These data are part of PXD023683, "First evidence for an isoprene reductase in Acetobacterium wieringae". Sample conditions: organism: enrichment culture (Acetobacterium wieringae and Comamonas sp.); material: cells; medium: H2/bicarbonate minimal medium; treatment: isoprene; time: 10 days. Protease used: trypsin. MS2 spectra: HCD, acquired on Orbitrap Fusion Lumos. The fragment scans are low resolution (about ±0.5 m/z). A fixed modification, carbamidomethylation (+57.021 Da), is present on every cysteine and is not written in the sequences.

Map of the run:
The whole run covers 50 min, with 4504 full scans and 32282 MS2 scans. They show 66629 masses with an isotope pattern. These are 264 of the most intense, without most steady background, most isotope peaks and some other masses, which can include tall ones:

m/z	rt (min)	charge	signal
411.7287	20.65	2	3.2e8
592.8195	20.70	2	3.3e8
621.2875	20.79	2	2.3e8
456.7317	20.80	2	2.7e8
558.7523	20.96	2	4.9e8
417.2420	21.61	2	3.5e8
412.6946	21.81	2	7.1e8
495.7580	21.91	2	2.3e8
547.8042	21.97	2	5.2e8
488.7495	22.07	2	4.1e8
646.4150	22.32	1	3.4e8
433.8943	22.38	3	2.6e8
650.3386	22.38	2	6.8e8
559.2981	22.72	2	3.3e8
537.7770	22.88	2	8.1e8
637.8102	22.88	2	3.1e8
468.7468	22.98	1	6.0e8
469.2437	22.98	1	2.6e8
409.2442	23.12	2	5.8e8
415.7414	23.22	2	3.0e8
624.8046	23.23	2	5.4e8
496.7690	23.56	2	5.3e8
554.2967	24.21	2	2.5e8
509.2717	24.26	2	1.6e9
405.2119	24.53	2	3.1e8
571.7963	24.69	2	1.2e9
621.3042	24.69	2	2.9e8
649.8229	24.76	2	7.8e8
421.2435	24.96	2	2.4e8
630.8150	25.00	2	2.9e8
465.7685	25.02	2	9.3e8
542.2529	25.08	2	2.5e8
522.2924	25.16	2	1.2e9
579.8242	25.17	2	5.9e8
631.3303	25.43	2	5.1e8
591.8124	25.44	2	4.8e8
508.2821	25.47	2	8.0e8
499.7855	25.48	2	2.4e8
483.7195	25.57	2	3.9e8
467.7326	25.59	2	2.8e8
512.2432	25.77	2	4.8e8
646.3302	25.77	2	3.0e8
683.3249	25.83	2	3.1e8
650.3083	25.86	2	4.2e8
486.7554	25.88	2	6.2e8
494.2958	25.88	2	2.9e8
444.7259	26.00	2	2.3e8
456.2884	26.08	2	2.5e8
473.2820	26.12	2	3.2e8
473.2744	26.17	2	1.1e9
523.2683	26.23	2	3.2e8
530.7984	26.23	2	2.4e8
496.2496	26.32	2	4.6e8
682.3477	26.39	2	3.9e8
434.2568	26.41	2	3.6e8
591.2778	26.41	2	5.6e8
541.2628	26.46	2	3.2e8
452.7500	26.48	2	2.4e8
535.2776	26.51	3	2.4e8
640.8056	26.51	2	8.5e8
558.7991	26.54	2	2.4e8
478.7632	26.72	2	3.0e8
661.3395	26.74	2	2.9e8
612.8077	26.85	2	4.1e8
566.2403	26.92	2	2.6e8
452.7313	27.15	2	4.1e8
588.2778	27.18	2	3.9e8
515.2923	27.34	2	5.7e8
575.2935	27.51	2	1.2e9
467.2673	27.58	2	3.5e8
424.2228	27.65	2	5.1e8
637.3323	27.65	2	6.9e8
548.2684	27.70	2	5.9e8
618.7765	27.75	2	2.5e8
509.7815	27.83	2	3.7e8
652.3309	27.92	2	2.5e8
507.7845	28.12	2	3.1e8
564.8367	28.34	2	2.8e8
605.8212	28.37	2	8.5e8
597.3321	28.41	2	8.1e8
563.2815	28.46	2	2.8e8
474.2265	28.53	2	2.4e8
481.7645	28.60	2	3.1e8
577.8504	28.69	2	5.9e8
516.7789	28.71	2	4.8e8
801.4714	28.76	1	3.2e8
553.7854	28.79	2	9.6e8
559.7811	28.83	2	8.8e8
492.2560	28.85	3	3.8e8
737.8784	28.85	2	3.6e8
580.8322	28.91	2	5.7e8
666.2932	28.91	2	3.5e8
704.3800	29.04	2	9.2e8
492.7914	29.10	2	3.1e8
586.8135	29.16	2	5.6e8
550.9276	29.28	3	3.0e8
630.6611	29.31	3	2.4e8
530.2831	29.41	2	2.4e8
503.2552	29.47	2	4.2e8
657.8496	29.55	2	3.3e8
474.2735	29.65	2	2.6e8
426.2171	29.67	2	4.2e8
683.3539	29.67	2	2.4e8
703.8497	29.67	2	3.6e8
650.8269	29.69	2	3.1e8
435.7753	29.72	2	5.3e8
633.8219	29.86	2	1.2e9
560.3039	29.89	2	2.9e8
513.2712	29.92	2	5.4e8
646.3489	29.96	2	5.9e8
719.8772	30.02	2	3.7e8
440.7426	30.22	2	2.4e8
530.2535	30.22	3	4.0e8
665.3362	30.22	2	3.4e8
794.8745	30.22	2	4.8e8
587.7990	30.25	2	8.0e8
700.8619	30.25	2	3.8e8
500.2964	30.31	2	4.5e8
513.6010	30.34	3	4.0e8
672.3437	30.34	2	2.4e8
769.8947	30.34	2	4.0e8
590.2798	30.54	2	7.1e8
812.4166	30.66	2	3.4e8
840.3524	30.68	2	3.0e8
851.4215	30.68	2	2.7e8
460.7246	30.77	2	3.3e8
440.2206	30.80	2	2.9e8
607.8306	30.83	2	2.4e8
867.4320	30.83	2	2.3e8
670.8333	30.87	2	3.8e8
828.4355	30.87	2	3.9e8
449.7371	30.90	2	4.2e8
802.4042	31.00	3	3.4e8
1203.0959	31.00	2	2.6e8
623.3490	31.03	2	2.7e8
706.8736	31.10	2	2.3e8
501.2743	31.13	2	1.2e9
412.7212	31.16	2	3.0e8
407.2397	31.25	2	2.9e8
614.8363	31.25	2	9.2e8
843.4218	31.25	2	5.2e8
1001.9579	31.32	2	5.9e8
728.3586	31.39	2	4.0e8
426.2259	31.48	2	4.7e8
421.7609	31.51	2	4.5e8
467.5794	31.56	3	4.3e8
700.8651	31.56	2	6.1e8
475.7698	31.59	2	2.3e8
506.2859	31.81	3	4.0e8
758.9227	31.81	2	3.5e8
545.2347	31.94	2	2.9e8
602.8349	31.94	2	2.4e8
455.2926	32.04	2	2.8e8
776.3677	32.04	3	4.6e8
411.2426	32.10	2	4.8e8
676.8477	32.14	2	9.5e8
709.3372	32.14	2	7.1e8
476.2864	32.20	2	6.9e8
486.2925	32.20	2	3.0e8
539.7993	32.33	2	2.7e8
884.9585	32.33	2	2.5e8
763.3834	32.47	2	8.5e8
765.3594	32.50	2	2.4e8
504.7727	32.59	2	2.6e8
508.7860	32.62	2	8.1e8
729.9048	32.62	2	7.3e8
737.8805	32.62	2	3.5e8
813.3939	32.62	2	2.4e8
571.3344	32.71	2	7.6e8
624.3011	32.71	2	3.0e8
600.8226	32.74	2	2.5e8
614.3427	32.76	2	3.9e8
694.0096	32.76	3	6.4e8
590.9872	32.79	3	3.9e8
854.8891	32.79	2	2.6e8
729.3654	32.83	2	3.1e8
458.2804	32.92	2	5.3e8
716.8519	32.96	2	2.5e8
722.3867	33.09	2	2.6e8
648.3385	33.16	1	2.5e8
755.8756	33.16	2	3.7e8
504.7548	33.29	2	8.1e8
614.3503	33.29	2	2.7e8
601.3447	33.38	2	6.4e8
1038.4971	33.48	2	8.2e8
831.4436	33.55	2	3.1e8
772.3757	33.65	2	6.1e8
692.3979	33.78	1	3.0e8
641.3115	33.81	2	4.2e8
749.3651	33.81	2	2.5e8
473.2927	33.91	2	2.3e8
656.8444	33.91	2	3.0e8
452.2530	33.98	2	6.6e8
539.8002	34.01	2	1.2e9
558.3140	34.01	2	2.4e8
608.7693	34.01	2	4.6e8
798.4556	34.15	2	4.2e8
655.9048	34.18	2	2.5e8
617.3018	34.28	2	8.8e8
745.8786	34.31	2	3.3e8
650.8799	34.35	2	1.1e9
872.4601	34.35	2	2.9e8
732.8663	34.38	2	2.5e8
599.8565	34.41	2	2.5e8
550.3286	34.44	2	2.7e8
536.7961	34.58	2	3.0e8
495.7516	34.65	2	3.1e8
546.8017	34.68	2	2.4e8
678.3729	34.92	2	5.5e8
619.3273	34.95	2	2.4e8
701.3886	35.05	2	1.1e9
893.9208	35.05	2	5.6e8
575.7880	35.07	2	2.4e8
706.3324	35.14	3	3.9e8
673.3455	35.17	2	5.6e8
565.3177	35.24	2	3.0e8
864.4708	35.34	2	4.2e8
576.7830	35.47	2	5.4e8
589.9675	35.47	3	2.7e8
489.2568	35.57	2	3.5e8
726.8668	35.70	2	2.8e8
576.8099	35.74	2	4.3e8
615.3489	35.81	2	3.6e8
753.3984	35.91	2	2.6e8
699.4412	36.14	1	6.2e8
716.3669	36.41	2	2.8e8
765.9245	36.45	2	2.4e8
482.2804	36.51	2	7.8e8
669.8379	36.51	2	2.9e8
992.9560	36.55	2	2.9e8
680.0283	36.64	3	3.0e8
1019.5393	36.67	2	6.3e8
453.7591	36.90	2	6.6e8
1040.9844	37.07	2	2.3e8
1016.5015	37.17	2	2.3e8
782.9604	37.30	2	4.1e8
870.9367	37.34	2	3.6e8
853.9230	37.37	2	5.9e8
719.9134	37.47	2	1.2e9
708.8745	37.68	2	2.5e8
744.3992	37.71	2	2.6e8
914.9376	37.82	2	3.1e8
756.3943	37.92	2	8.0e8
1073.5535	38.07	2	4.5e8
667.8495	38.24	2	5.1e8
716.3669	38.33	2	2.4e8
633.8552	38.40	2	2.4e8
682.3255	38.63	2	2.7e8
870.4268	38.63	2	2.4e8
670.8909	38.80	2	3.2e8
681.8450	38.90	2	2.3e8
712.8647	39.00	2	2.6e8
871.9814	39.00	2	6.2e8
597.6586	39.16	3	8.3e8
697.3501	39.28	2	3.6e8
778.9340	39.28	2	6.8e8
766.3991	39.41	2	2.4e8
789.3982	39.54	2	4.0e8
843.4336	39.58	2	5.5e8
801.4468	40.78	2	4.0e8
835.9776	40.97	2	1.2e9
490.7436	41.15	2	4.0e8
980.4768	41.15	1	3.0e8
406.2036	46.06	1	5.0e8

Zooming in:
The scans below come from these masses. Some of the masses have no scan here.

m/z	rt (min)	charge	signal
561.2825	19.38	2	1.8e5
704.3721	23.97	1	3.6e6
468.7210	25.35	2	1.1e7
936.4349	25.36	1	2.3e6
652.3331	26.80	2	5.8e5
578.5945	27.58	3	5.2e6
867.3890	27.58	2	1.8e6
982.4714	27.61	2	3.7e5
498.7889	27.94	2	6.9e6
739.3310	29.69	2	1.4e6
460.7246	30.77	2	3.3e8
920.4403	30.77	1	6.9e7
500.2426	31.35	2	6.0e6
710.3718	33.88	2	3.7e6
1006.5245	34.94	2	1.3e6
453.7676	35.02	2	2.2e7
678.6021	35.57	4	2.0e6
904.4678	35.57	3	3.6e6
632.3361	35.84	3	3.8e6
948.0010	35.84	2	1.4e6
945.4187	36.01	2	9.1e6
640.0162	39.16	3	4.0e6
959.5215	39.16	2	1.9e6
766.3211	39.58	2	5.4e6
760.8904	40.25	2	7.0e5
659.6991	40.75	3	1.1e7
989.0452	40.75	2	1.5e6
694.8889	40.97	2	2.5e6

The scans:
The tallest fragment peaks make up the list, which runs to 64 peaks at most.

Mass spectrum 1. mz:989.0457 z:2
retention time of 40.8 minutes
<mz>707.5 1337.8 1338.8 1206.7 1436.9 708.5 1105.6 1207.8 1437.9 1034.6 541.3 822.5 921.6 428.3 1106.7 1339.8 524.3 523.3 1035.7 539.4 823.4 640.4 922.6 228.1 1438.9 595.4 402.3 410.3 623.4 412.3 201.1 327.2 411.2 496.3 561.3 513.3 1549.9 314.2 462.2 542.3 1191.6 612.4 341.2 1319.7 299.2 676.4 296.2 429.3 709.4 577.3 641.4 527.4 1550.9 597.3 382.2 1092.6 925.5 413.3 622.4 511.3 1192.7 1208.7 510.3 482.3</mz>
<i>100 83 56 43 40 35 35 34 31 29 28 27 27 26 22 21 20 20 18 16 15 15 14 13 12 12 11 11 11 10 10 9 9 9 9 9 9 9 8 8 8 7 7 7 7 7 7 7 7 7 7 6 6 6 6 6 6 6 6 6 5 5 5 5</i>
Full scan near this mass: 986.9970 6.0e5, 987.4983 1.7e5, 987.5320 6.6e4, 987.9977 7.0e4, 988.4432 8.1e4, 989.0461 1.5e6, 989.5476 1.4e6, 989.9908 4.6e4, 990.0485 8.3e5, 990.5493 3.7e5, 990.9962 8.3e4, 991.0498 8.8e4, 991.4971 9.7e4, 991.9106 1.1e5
Interpreted peaks:
201.1: b2
296.2: b3-H2O
314.2: b3
327.2: y3-H2O
402.3: y4
410.3: b4-H2O
428.3: b4
429.3: b4 M+1
513.3: a5
523.3: b5-H2O
524.3: b5-NH3
539.4: y5
541.3: b5
542.3: b5 M+1
612.4: a6
622.4: b6-H2O
623.4: b6-NH3
640.4: b6
641.4: b6 M+1
707.5: y7
708.5: y7 M+1
822.5: y8
823.4: y8 M+1
921.6: y9
922.6: y9 M+1
925.5: b9-H2O
1034.6: y10
1035.7: y10 M+1
1105.6: y11
1106.7: y11 M+1
1206.7: y12
1207.8: y12 M+1
1319.7: y13-H2O
1337.8: y13
1338.8: y13 M+1
1436.9: y14
1437.9: y14 M+1
1438.9: b14
1549.9: y15
1550.9: y15 M+1
Interpretation: EALNLVMTALVDPAHGVVK - 0.99

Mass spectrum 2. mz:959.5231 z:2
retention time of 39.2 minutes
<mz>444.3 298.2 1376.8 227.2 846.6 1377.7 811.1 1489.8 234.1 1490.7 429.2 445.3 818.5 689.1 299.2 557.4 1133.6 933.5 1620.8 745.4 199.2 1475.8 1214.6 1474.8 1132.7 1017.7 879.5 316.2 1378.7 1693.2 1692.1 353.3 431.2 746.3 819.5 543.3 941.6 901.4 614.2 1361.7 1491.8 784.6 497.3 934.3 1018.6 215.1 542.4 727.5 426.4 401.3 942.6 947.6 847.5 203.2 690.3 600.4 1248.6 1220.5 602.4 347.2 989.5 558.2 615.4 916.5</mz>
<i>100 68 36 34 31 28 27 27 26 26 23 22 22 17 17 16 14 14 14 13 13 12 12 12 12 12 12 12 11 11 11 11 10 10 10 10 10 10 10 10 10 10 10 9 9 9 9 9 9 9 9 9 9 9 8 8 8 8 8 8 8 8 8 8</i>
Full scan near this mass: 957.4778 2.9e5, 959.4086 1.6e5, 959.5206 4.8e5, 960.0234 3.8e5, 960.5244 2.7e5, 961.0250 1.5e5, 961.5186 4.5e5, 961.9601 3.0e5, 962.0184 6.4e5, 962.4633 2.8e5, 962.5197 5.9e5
Interpreted peaks:
199.2: a2
227.2: b2
234.1: y2
298.2: b3
347.2: y3
401.3: a4
429.2: b4
444.3: y4
445.3: y4 M+1
542.4: b5
557.4: y5
558.2: y5 M+1
689.1: y12^2
745.4: y13^2
811.1: y14^2
818.5: y7
819.5: y7 M+1
846.6: y15^2
901.4: b8
1017.7: y9
1018.6: y9 M+1
1132.7: y10
1214.6: b11
1361.7: b12
1376.8: y12
1377.7: y12 M+1
1474.8: b13
1475.8: b13 M+1
1489.8: y13
1490.7: y13 M+1
1620.8: y14
Interpretation: LLAMIDEDAKNFLPLSK - 0.99

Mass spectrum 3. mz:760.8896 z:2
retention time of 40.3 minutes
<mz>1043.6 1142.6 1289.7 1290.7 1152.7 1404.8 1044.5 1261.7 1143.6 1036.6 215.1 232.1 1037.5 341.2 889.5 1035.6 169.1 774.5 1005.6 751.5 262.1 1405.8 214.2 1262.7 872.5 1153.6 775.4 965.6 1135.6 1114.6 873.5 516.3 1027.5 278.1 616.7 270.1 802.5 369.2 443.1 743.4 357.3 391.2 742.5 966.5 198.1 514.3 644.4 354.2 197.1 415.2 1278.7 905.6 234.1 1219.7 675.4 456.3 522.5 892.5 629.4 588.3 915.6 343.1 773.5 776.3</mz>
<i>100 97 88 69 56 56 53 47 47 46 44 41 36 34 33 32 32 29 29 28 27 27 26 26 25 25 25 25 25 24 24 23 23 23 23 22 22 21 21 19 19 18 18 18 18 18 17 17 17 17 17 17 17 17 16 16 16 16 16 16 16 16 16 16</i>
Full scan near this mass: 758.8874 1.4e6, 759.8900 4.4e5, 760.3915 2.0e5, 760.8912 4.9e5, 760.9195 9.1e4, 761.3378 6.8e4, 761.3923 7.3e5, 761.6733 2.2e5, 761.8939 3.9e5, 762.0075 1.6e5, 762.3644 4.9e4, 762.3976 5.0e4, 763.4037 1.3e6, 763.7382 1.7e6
Interpreted peaks:
214.2: y2-H2O
215.1: y2-NH3
232.1: y2
270.1: b3
341.2: a4
369.2: b4
516.3: b5
522.5: b9^2
629.4: b6
892.5: y7
1005.6: y8
1043.6: b9
1044.5: b9 M+1
1114.6: a10
1135.6: y9-NH3
1142.6: b10
1143.6: b10 M+1
1152.7: y9
1153.6: y9 M+1
1289.7: b11
1290.7: b11 M+1
1405.8: y12
Interpretation: DGPVFLREEVFNV - 0.99

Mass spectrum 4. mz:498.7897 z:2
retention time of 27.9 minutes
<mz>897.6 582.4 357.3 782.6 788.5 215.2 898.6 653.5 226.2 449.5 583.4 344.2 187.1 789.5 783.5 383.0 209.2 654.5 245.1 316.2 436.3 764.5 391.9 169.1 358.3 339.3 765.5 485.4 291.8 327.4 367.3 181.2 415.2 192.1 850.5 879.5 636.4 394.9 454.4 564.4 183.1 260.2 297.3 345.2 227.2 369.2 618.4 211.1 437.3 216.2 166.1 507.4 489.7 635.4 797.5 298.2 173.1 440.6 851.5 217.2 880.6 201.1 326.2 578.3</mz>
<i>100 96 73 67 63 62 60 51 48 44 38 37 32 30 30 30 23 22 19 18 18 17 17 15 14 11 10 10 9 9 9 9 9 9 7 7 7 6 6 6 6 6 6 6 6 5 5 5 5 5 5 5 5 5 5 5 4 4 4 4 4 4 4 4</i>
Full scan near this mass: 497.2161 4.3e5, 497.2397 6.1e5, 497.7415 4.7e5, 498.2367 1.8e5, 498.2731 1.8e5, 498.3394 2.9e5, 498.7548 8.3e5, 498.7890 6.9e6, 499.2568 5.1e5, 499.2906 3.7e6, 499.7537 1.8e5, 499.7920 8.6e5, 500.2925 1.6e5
Interpreted peaks:
187.1: a2
215.2: b2
260.2: y2
291.8: y5^2
316.2: a3
326.2: b3-H2O
327.4: y6^2
339.3: y3-H2O
344.2: b3
357.3: y3
358.3: y3 M+1
383.0: y7-H2O^2
391.9: y7^2
415.2: b4
449.5: y8^2
485.4: y4
564.4: y5-H2O
582.4: y5
583.4: y5 M+1
635.4: y6-H2O
636.4: y6-NH3
653.5: y6
654.5: y6 M+1
764.5: y7-H2O
782.6: y7
783.5: y7 M+1
850.5: b8
851.5: b8 M+1
879.5: y8-H2O
897.6: y8
898.6: y8 M+1
Interpretation: VDEAPKPLK - 0.99

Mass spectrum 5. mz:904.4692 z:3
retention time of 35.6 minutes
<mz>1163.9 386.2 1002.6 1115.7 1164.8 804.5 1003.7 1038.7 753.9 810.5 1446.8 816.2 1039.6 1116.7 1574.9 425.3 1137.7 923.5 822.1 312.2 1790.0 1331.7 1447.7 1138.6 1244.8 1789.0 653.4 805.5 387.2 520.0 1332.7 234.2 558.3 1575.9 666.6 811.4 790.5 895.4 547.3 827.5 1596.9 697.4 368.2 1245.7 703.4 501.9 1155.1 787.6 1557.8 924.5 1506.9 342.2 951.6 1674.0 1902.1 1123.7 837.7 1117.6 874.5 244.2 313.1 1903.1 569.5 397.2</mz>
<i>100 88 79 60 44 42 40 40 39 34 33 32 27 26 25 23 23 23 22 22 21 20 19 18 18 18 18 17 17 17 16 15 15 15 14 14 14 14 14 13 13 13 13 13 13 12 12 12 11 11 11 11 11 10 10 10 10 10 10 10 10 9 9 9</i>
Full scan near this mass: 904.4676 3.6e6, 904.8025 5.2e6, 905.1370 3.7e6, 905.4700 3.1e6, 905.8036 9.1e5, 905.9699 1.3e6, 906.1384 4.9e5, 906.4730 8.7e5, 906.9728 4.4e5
Interpreted peaks:
234.2: y2
368.2: b3-H2O
386.2: b3
387.2: b3 M+1
501.9: y9^2
547.3: y5
558.3: y10^2
569.5: b10^2
666.6: y12^2
697.4: b6
703.4: y6
804.5: y7
805.5: y7 M+1
810.5: b7
811.4: b7 M+1
822.1: y22^3
837.7: y15^2
895.4: y16^2
923.5: b8
924.5: b8 M+1
951.6: y17^2
1002.6: y9
1003.7: y9 M+1
1038.7: b9
1039.6: b9 M+1
1115.7: y10
1116.7: y10 M+1
1137.7: b10
1138.6: b10 M+1
1163.9: y21^2
1244.8: y11
1245.7: y11 M+1
1331.7: y12
1332.7: y12 M+1
1446.8: y13
1447.7: y13 M+1
1574.9: y14
1575.9: y14 M+1
1596.9: b14
1674.0: y15
1789.0: y16
1790.0: y16 M+1
1902.1: y17
1903.1: y17 M+1
Interpretation: TFHPDVIIDVQDSEIVVTRPSESK - 0.99

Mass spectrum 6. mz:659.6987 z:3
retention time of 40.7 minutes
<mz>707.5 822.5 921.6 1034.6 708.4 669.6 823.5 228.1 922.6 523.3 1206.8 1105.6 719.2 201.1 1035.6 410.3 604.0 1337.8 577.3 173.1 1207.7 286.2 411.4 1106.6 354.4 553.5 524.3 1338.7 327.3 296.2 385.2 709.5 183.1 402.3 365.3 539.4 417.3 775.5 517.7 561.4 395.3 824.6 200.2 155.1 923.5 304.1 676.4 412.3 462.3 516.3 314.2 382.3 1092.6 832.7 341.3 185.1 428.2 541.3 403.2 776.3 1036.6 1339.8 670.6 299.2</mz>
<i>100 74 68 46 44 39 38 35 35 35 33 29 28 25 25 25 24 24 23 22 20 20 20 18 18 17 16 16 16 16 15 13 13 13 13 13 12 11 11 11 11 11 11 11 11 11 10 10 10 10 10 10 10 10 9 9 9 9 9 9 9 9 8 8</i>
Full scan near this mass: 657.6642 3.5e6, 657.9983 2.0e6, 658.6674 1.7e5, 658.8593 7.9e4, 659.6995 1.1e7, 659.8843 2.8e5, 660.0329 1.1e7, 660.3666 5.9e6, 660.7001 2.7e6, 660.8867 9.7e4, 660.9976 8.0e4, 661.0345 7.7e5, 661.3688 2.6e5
Same neutral mass as scan 1, at another charge and at about the same time. The peaks in common include scan 1's y5, y7, y8, y9, y10, y11, y12 and y13.
Interpreted peaks:
173.1: a2 or y3^2
183.1: b2-H2O
201.1: b2
228.1: y2-H2O
286.2: a3
296.2: b3-H2O
314.2: b3
327.3: y3-H2O
354.4: y7^2
402.3: y4
410.3: b4-H2O
428.2: b4
517.7: y15^3 or y10^2
523.3: b5-H2O
539.4: y5
541.3: b5
553.5: y11^2
604.0: y12^2
669.6: y13^2
707.5: y7
708.4: y7 M+1
719.2: y14^2
775.5: y15^2
822.5: y8
823.5: y8 M+1
832.7: y16^2
921.6: y9
922.6: y9 M+1
1034.6: y10
1035.6: y10 M+1
1105.6: y11
1106.6: y11 M+1
1206.8: y12
1207.7: y12 M+1
1337.8: y13
1338.7: y13 M+1
Interpretation: EALNLVMTALVDPAHGVVK - 0.99

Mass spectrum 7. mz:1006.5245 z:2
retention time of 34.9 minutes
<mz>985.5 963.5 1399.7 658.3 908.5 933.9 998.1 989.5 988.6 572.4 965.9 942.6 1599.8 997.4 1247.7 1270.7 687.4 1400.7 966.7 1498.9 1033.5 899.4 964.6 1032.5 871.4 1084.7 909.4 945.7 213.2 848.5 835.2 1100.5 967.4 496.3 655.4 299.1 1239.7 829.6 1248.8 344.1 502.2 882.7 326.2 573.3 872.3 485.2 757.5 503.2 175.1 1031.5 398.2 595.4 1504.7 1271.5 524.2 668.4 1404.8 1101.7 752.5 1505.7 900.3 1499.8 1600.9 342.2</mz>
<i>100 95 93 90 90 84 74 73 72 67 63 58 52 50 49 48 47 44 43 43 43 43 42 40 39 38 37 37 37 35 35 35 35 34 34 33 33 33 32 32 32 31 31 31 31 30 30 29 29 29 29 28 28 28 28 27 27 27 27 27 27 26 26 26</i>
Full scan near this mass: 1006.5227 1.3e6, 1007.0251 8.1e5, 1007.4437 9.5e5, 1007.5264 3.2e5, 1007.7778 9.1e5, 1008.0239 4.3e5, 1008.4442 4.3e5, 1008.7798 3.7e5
Interpreted peaks:
175.1: y1
213.2: b2
342.2: b3
496.3: b5-H2O
502.2: y4
595.4: b6-H2O
658.3: y6
757.5: y7
871.4: y8
985.5: y9
997.4: precursor-H2O^2
1084.7: y10
1270.7: y12
1271.5: y12 M+1
1399.7: y13
1400.7: y13 M+1
1498.9: y14
1499.8: y14 M+1
1599.8: y15
1600.9: y15 M+1
Interpretation: VLEATVEDAVNNVGVNVNR - 0.99

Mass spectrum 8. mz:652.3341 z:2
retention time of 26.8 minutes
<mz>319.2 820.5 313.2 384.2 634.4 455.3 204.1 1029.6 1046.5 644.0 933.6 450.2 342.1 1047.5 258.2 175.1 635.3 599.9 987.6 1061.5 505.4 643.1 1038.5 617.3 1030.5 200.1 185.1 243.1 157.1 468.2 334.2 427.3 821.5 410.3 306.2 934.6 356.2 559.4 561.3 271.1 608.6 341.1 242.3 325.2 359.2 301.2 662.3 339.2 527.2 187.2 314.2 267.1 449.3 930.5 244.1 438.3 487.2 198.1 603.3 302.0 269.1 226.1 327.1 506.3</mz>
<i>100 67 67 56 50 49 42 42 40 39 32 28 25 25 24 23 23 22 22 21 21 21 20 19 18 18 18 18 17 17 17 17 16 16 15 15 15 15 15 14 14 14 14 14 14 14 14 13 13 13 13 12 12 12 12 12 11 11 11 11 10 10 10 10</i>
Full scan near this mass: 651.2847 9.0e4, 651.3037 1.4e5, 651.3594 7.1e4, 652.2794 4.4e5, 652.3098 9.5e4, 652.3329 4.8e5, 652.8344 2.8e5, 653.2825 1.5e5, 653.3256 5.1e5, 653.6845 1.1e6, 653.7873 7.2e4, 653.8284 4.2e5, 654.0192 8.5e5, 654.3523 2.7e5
Interpreted peaks:
157.1: y1-H2O
175.1: y1
226.1: b3-NH3
243.1: b3
487.2: y4-NH3
561.3: y5
662.3: y6
820.5: y8
821.5: y8 M+1
933.6: y9
934.6: y9 M+1
1061.5: y10
Interpretation: NGAQLGTTGESLR - 0.90

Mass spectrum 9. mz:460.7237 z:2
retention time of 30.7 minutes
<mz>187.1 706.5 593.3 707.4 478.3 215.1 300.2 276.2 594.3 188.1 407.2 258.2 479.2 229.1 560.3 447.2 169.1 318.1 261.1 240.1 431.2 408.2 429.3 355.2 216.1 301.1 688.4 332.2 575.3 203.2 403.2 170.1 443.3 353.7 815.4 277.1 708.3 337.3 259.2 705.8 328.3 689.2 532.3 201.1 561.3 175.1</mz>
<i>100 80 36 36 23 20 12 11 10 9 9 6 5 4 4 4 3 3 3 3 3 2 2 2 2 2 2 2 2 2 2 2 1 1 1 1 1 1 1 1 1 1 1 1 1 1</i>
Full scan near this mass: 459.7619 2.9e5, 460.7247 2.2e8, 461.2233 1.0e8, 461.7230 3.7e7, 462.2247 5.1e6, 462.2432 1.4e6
Interpreted peaks:
187.1: a2
215.1: b2
258.2: y2-H2O
276.2: y2
300.2: a3
407.2: y3
408.2: y3 M+1
443.3: b4
478.3: y4
479.2: y4 M+1
593.3: y5
594.3: y5 M+1
706.5: y6
707.4: y6 M+1
Interpretation: DVLDAMEK - 0.99

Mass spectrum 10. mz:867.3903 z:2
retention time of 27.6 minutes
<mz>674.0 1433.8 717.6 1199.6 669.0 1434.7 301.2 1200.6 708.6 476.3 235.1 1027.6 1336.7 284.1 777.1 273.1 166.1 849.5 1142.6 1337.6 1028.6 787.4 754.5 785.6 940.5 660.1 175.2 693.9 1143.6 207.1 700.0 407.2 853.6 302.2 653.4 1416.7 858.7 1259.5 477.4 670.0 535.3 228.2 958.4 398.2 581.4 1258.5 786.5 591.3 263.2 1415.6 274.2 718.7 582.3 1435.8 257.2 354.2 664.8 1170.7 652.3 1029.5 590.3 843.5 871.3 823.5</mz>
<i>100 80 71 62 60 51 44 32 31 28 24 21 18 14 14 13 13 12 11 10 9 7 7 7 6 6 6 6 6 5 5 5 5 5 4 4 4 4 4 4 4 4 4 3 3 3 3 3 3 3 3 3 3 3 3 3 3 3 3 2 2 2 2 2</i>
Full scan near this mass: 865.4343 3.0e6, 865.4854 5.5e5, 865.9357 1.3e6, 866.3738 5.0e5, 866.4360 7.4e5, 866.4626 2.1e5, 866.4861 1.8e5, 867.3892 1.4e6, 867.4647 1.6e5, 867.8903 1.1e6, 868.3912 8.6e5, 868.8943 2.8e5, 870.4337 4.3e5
Interpreted peaks:
175.2: y1
257.2: y2-NH3
273.1: a2
284.1: b2-NH3
301.2: b2
398.2: b3
476.3: y4
477.4: y4 M+1
535.3: b4
591.3: y5
669.0: y12^2
708.6: y13-H2O^2
717.6: y13^2
754.5: y6
777.1: y14-H2O^2
853.6: y7
940.5: y8
1027.6: y9
1028.6: y9 M+1
1142.6: y10
1143.6: b10
1199.6: y11
1200.6: y11 M+1
1258.5: b11
1336.7: y12
1337.6: y12 M+1
1415.6: y13-H2O
1416.7: y13-NH3
1433.8: y13
1434.7: y13 M+1
Interpretation: YHPHGDSSVYDAMVR - 0.99

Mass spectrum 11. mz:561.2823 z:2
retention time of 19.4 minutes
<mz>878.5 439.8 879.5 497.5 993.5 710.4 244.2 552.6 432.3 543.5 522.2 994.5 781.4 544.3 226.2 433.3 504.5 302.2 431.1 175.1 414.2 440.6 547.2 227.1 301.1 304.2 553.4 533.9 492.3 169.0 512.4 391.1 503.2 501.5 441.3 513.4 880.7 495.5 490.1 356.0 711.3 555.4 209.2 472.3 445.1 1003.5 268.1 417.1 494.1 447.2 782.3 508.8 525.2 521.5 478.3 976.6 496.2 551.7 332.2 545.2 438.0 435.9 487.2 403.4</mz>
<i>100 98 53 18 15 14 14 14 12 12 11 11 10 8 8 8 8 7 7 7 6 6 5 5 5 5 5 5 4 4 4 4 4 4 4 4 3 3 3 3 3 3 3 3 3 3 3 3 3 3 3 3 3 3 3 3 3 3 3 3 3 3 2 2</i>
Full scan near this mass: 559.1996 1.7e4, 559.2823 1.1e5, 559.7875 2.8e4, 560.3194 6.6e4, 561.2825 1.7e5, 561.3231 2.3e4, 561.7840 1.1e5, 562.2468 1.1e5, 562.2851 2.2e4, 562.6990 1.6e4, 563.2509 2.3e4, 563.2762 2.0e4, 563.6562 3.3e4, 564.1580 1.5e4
Interpreted peaks:
175.1: y1
226.2: b2-H2O
244.2: b2
304.2: y2
432.3: y3
439.8: y7^2
497.5: y8^2
552.6: precursor-H2O^2
710.4: y5
711.3: y5 M+1
781.4: y6
782.3: y6 M+1
878.5: y7
879.5: y7 M+1
976.6: y8-NH3
993.5: y8
994.5: y8 M+1
Interpretation: KDPAYDKER - 0.99

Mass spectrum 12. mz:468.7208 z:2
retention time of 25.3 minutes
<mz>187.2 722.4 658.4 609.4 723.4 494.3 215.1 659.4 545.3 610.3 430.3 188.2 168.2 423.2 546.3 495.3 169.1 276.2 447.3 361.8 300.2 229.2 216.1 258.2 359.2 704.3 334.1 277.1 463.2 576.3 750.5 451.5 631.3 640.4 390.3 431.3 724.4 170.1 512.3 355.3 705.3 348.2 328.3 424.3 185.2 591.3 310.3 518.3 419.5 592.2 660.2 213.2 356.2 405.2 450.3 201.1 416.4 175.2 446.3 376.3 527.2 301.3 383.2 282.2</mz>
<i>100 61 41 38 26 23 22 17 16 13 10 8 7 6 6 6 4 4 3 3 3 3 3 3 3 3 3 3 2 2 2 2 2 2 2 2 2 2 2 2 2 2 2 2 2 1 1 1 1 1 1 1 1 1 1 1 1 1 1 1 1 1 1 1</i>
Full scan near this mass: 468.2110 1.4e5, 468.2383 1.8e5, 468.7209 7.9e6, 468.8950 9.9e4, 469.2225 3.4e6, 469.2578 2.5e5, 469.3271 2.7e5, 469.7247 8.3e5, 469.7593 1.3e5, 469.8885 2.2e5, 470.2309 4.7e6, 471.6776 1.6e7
Compared with scan 9, this peptide measures about 15.99 Da heavier. Shared peaks include that scan's b2 and y2. Moved by the same mass: scan 9's y3 to 423.2, y4 to 494.3, y5 to 609.4, y6 to 722.4.
Interpreted peaks:
187.2: a2
215.1: b2
258.2: y2-H2O
276.2: y2
300.2: a3
361.8: y6^2
423.2: y3
424.3: y3 M+1
494.3: y4
495.3: y4 M+1
609.4: y5
610.3: y5 M+1
704.3: y6-H2O
722.4: y6
723.4: y6 M+1
Interpretation: DVLDAM[Oxidation]EK - 0.99

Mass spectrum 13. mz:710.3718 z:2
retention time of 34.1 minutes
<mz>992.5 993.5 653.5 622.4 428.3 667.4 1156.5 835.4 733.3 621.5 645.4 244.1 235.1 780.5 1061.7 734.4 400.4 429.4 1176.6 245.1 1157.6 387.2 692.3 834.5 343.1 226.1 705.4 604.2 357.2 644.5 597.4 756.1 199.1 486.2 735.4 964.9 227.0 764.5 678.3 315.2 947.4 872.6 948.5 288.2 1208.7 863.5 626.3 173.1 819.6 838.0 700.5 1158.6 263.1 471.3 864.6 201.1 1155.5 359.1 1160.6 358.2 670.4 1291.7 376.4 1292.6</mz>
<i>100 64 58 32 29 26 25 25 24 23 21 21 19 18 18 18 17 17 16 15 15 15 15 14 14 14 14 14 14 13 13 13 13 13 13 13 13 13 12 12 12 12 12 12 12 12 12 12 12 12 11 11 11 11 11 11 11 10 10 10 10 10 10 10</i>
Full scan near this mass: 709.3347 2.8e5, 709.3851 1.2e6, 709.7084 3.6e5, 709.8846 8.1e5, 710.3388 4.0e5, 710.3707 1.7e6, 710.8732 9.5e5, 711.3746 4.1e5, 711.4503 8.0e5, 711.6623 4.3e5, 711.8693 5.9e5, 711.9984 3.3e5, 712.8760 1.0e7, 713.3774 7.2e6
Interpreted peaks:
226.1: b2-H2O
244.1: b2
315.2: b3
400.4: a4
428.3: b4
486.2: y4-H2O
622.4: b6-H2O
667.4: y5
780.5: y6
992.5: y8
993.5: y8 M+1
1160.6: b10
1176.6: y10
1291.7: y11
1292.6: y11 M+1
Interpretation: KDALPDIYDEIK - 0.99

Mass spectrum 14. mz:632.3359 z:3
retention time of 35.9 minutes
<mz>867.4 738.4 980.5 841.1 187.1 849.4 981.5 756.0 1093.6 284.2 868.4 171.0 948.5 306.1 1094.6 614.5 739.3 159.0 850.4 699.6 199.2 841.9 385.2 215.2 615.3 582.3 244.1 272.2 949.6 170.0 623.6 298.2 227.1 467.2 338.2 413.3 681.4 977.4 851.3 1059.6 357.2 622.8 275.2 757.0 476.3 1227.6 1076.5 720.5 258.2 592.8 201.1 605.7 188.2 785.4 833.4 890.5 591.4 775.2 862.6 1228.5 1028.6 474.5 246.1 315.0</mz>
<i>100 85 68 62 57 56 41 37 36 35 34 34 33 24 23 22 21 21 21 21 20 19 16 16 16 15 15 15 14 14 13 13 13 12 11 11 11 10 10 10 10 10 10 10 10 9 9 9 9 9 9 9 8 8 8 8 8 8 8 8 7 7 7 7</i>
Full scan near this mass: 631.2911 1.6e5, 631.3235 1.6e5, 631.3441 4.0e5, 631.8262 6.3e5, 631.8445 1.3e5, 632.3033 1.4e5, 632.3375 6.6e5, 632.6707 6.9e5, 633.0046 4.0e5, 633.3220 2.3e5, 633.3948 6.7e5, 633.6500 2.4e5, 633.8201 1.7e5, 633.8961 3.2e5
Interpreted peaks:
187.1: a2
215.2: b2
244.1: a3
272.2: b3
306.1: y2
357.2: a4
385.2: b4
614.5: y10^2
699.6: y12^2
738.4: b14^2
756.0: y13^2
841.1: y15^2
849.4: y7
850.4: y7 M+1
890.5: a9
977.4: y8
1028.6: b10-H2O
1227.6: y10
1228.5: y10 M+1
Interpretation: TIGILGLSYKPETTDMR - 0.99

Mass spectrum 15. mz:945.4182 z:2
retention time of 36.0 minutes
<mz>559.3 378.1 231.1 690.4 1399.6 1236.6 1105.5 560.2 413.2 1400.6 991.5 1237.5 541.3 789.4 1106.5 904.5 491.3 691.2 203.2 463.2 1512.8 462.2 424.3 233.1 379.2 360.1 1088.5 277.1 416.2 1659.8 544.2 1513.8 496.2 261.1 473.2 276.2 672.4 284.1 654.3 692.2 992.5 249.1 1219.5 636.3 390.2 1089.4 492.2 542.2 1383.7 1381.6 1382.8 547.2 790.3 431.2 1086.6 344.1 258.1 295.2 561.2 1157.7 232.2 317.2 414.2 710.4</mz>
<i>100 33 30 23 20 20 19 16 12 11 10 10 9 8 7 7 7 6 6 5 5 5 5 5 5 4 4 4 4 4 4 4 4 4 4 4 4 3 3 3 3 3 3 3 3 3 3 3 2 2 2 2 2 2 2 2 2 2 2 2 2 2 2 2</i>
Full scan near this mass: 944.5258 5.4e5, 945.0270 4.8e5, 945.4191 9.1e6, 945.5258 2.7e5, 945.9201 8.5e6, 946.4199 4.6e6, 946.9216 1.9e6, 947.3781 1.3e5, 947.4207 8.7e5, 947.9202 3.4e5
Interpreted peaks:
203.2: a2
231.1: b2
258.1: y2-H2O
276.2: y2
360.1: b3-H2O
378.1: b3
379.2: b3 M+1
462.2: y4
463.2: a4
473.2: b4-H2O
491.3: b4
492.2: b4 M+1
496.2: y9^2
541.3: y5-H2O
559.3: y5
560.2: y5 M+1
636.3: b5-H2O
654.3: b5
672.4: y6-H2O
690.4: y6
691.2: y6 M+1
789.4: y7
790.3: y7 M+1
904.5: y8
991.5: y9
992.5: y9 M+1
1088.5: y10-NH3
1089.4: y10-NH3 M+1
1105.5: y10
1106.5: y10 M+1
1219.5: y11-NH3
1236.6: y11
1237.5: y11 M+1
1381.6: y12-H2O
1382.8: y12-H2O M+1
1399.6: y12
1400.6: y12 M+1
1512.8: y13
1513.8: y13 M+1
1659.8: y14
Interpretation: TEFLYMNSDVMPGEEK - 0.99

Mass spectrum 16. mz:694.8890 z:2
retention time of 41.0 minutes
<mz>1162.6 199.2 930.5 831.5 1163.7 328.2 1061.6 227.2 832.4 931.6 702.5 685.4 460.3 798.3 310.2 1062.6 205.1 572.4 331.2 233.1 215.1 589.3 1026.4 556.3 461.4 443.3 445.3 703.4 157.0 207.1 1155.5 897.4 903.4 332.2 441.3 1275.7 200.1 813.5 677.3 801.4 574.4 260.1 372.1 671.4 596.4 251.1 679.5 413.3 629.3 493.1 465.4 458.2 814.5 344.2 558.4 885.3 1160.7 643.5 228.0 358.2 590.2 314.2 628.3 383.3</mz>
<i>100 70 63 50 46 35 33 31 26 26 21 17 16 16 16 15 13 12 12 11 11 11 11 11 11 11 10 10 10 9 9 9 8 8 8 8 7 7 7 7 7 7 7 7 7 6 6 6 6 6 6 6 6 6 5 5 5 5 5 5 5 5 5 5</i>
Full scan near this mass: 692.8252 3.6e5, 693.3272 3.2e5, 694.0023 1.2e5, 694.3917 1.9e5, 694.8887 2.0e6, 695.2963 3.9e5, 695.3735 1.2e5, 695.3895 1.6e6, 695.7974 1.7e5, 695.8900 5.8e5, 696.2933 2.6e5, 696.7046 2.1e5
Interpreted peaks:
199.2: a2
227.2: b2
260.1: y2
310.2: b3-H2O
314.2: y3-NH3
328.2: b3
331.2: y3
441.3: b4-H2O
443.3: y4-NH3
460.3: y4
558.4: b5
572.4: y5-NH3
589.3: y5
590.2: y5 M+1
629.3: y11-H2O^2
685.4: y6-NH3
702.5: y6
703.4: y6 M+1
813.5: y7-H2O
831.5: y7
832.4: y7 M+1
930.5: y8
931.6: y8 M+1
1061.6: y9
1062.6: y9 M+1
1162.6: y10
1163.7: y10 M+1
1275.7: y11
Interpretation: LITMVELEEAIK - 0.99

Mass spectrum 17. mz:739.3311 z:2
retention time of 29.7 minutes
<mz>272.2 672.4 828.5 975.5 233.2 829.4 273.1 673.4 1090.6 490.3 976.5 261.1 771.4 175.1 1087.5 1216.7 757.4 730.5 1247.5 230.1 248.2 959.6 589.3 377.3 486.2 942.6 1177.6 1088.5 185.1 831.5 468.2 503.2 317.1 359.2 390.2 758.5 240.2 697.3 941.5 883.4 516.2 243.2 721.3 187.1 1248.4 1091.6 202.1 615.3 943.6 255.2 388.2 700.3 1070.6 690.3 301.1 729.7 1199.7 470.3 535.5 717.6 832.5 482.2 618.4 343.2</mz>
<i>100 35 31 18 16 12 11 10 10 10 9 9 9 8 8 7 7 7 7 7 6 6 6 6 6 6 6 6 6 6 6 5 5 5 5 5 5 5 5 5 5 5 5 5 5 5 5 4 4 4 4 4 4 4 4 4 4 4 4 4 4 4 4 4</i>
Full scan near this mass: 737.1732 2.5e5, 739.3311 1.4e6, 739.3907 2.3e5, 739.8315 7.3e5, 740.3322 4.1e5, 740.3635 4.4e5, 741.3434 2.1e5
Interpreted peaks:
175.1: y1
187.1: b2
255.2: y2-NH3
272.2: y2
301.1: b3
388.2: b4
486.2: b5-NH3
503.2: b5
516.2: y4
589.3: y11^2
615.3: y5
672.4: y6
673.4: y6 M+1
690.3: b7-NH3
730.5: precursor-H2O^2
771.4: y7
828.5: y8
829.4: y8 M+1
975.5: y9
976.5: y9 M+1
1090.6: y10
1177.6: y11
Interpretation: ADNSDFGVGVEDPR - 0.99

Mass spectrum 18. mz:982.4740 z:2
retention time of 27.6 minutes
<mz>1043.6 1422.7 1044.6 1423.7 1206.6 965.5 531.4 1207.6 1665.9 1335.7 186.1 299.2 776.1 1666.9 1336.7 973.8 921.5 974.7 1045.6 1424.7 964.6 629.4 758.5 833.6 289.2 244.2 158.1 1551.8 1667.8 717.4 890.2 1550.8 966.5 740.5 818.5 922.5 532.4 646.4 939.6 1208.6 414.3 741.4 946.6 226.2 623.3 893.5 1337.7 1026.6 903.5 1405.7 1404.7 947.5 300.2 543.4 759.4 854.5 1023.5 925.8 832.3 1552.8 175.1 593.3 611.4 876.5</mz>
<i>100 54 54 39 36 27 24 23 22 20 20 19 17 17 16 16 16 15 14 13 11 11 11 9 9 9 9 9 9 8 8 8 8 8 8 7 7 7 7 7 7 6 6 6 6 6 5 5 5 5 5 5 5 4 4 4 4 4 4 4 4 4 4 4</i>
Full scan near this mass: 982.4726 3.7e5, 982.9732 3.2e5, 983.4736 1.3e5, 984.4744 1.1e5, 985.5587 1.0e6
Interpreted peaks:
158.1: a2 or y1-NH3
175.1: y1
186.1: b2
289.2: y2
299.2: b3
414.3: b4
531.4: y4
532.4: y4 M+1
611.4: b6-H2O
629.4: b6
646.4: y5
717.4: y6
740.5: b7-H2O
758.5: b7
759.4: b7 M+1
776.1: y13^2
818.5: y7
833.6: y14^2
890.2: y15^2
893.5: a8
903.5: b8-H2O
921.5: b8
922.5: b8 M+1
925.8: y16^2
946.6: y8
947.5: y8 M+1
973.8: precursor-H2O^2
1026.6: y9-NH3
1043.6: y9
1044.6: y9 M+1
1206.6: y10
1207.6: y10 M+1
1335.7: y11
1336.7: y11 M+1
1404.7: y12-H2O
1422.7: y12
1423.7: y12 M+1
1550.8: y13
1551.8: y13 M+1
1665.9: y14
1666.9: y14 M+1
Interpretation: NAIDKSEYPQTADLENR - 0.99

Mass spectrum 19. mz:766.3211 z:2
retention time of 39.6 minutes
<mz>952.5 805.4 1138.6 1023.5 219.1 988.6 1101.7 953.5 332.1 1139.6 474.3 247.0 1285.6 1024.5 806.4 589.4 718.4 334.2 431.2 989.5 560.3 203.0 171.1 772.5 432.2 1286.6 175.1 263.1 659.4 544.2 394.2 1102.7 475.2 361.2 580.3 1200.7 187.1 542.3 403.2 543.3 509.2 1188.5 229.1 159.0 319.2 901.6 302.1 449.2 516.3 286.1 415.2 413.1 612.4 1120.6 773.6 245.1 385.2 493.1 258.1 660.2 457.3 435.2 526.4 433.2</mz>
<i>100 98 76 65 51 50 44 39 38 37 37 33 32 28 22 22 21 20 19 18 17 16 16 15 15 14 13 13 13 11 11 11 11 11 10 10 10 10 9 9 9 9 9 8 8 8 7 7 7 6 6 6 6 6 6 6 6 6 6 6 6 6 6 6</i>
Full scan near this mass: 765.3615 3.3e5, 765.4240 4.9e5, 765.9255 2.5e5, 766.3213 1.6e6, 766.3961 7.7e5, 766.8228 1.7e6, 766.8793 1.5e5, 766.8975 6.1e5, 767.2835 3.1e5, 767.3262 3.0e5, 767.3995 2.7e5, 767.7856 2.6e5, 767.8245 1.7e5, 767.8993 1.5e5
Interpreted peaks:
175.1: y1
219.1: a2
229.1: b2-H2O
247.0: b2
286.1: y2-H2O
361.2: y3
394.2: b3
403.2: y7^2
457.3: y4-NH3
474.3: y4
475.2: y4 M+1
509.2: b4
580.3: b5
589.4: y5
718.4: y6
805.4: y7
806.4: y7 M+1
952.5: y8
953.5: y8 M+1
1023.5: y9
1024.5: y9 M+1
1120.6: y10-H2O
1138.6: y10
1139.6: y10 M+1
1285.6: y11
1286.6: y11 M+1
Interpretation: DMFDAFSEDLGER - 0.99

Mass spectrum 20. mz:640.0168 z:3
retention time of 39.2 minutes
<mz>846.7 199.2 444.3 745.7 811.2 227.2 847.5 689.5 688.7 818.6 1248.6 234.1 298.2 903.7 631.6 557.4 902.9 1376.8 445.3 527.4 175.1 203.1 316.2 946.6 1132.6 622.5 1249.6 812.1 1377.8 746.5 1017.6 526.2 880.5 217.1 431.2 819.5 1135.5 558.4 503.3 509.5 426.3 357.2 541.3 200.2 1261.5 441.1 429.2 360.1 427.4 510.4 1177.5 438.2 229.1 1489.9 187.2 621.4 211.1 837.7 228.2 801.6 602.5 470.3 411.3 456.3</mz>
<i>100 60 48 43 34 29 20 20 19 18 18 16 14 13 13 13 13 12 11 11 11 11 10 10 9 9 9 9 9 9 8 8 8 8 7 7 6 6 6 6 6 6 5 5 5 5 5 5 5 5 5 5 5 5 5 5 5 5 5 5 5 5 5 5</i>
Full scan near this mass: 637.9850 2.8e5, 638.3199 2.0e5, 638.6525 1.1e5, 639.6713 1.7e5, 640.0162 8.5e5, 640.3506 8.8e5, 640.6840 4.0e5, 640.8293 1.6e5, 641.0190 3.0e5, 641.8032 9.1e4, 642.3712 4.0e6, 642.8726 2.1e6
The same neutral mass as scan 2, in a different charge state and at about the same time. Recurring here: that scan's y9, y10, y12, y12^2, y13, y13^2, y14^2 and y15^2.
Interpreted peaks:
199.2: a2
217.1: y2-NH3
227.2: b2
234.1: y2
298.2: b3
316.2: y8^3
411.3: b4-H2O
426.3: y4-H2O
429.2: b4
444.3: y4
445.3: y4 M+1
509.5: y9^2
557.4: y5
558.4: y5 M+1
622.5: y11-H2O^2
631.6: y11^2
688.7: y12^2
745.7: y13^2
811.2: y14^2
818.6: y7
819.5: y7 M+1
846.7: y15^2
902.9: y16^2
946.6: y8
1017.6: y9
1132.6: y10
1261.5: y11
1376.8: y12
1377.8: y12 M+1
1489.9: y13
Interpretation: LLAMIDEDAKNFLPLSK - 0.99

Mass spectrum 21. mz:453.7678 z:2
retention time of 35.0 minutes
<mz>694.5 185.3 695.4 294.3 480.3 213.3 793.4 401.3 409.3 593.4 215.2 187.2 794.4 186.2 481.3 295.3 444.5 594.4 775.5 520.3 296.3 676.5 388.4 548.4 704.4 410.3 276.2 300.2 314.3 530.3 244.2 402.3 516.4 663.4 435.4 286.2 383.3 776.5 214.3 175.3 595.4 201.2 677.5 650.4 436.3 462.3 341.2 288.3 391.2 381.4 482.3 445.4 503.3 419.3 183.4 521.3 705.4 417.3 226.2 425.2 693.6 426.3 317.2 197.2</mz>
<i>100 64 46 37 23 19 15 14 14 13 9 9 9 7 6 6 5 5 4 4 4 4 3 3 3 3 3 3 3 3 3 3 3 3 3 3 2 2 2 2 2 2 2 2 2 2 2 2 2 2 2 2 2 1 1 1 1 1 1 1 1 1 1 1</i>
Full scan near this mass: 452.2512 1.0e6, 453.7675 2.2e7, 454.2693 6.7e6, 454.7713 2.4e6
Interpreted peaks:
185.3: a2
213.3: b2
276.2: y2-H2O
286.2: a3
294.3: y2
314.3: b3
409.3: y3
410.3: y3 M+1
480.3: y4
481.3: y4 M+1
593.4: y5
594.4: y5 M+1
676.5: y6-H2O
694.5: y6
695.4: y6 M+1
775.5: y7-H2O
793.4: y7
794.4: y7 M+1
Interpretation: LVTLADFK - 0.99

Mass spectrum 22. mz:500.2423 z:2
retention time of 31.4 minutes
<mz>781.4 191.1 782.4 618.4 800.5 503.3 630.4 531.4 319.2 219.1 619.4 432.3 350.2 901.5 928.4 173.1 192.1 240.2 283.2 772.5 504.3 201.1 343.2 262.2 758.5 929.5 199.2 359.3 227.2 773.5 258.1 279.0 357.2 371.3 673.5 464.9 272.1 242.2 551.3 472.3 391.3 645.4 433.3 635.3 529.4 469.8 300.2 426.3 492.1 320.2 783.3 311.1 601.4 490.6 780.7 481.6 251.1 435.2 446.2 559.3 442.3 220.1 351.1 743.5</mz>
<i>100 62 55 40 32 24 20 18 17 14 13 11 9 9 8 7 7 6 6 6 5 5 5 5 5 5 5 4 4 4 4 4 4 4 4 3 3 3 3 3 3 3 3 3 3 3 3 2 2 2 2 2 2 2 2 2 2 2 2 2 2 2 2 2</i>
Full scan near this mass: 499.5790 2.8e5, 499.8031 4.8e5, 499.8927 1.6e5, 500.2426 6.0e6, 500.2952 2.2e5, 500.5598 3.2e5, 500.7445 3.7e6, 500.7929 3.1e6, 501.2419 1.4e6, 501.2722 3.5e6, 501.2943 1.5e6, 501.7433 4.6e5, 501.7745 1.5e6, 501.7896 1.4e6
Interpreted peaks:
191.1: a2
201.1: b2-H2O
219.1: b2
262.2: y2
319.2: y3
432.3: y4
433.3: y4 M+1
503.3: y5
504.3: y5 M+1
601.4: y6-NH3
618.4: y6
619.4: y6 M+1
781.4: y7
782.4: y7 M+1
928.4: y8
929.5: y8 M+1
Interpretation: AFYDALGDK - 0.99

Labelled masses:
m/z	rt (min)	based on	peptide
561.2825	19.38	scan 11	KDPAYDKER
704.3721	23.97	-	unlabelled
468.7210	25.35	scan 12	DVLDAM[Oxidation]EK
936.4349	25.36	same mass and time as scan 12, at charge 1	DVLDAM[Oxidation]EK
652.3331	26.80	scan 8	NGAQLGTTGESLR
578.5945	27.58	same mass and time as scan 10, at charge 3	YHPHGDSSVYDAMVR
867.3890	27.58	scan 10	YHPHGDSSVYDAMVR
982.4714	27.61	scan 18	NAIDKSEYPQTADLENR
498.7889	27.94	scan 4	VDEAPKPLK
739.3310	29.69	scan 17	ADNSDFGVGVEDPR
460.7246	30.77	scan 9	DVLDAMEK
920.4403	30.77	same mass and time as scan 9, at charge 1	DVLDAMEK
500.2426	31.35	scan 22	AFYDALGDK
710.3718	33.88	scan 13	KDALPDIYDEIK
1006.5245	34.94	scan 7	VLEATVEDAVNNVGVNVNR
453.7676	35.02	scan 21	LVTLADFK
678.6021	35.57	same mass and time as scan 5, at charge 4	TFHPDVIIDVQDSEIVVTRPSESK
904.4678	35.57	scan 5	TFHPDVIIDVQDSEIVVTRPSESK
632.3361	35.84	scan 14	TIGILGLSYKPETTDMR
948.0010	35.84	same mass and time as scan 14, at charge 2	TIGILGLSYKPETTDMR
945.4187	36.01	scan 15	TEFLYMNSDVMPGEEK
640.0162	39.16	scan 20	LLAMIDEDAKNFLPLSK
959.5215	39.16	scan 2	LLAMIDEDAKNFLPLSK
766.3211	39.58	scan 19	DMFDAFSEDLGER
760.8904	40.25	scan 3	DGPVFLREEVFNV
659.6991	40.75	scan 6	EALNLVMTALVDPAHGVVK
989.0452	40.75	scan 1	EALNLVMTALVDPAHGVVK
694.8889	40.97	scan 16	LITMVELEEAIK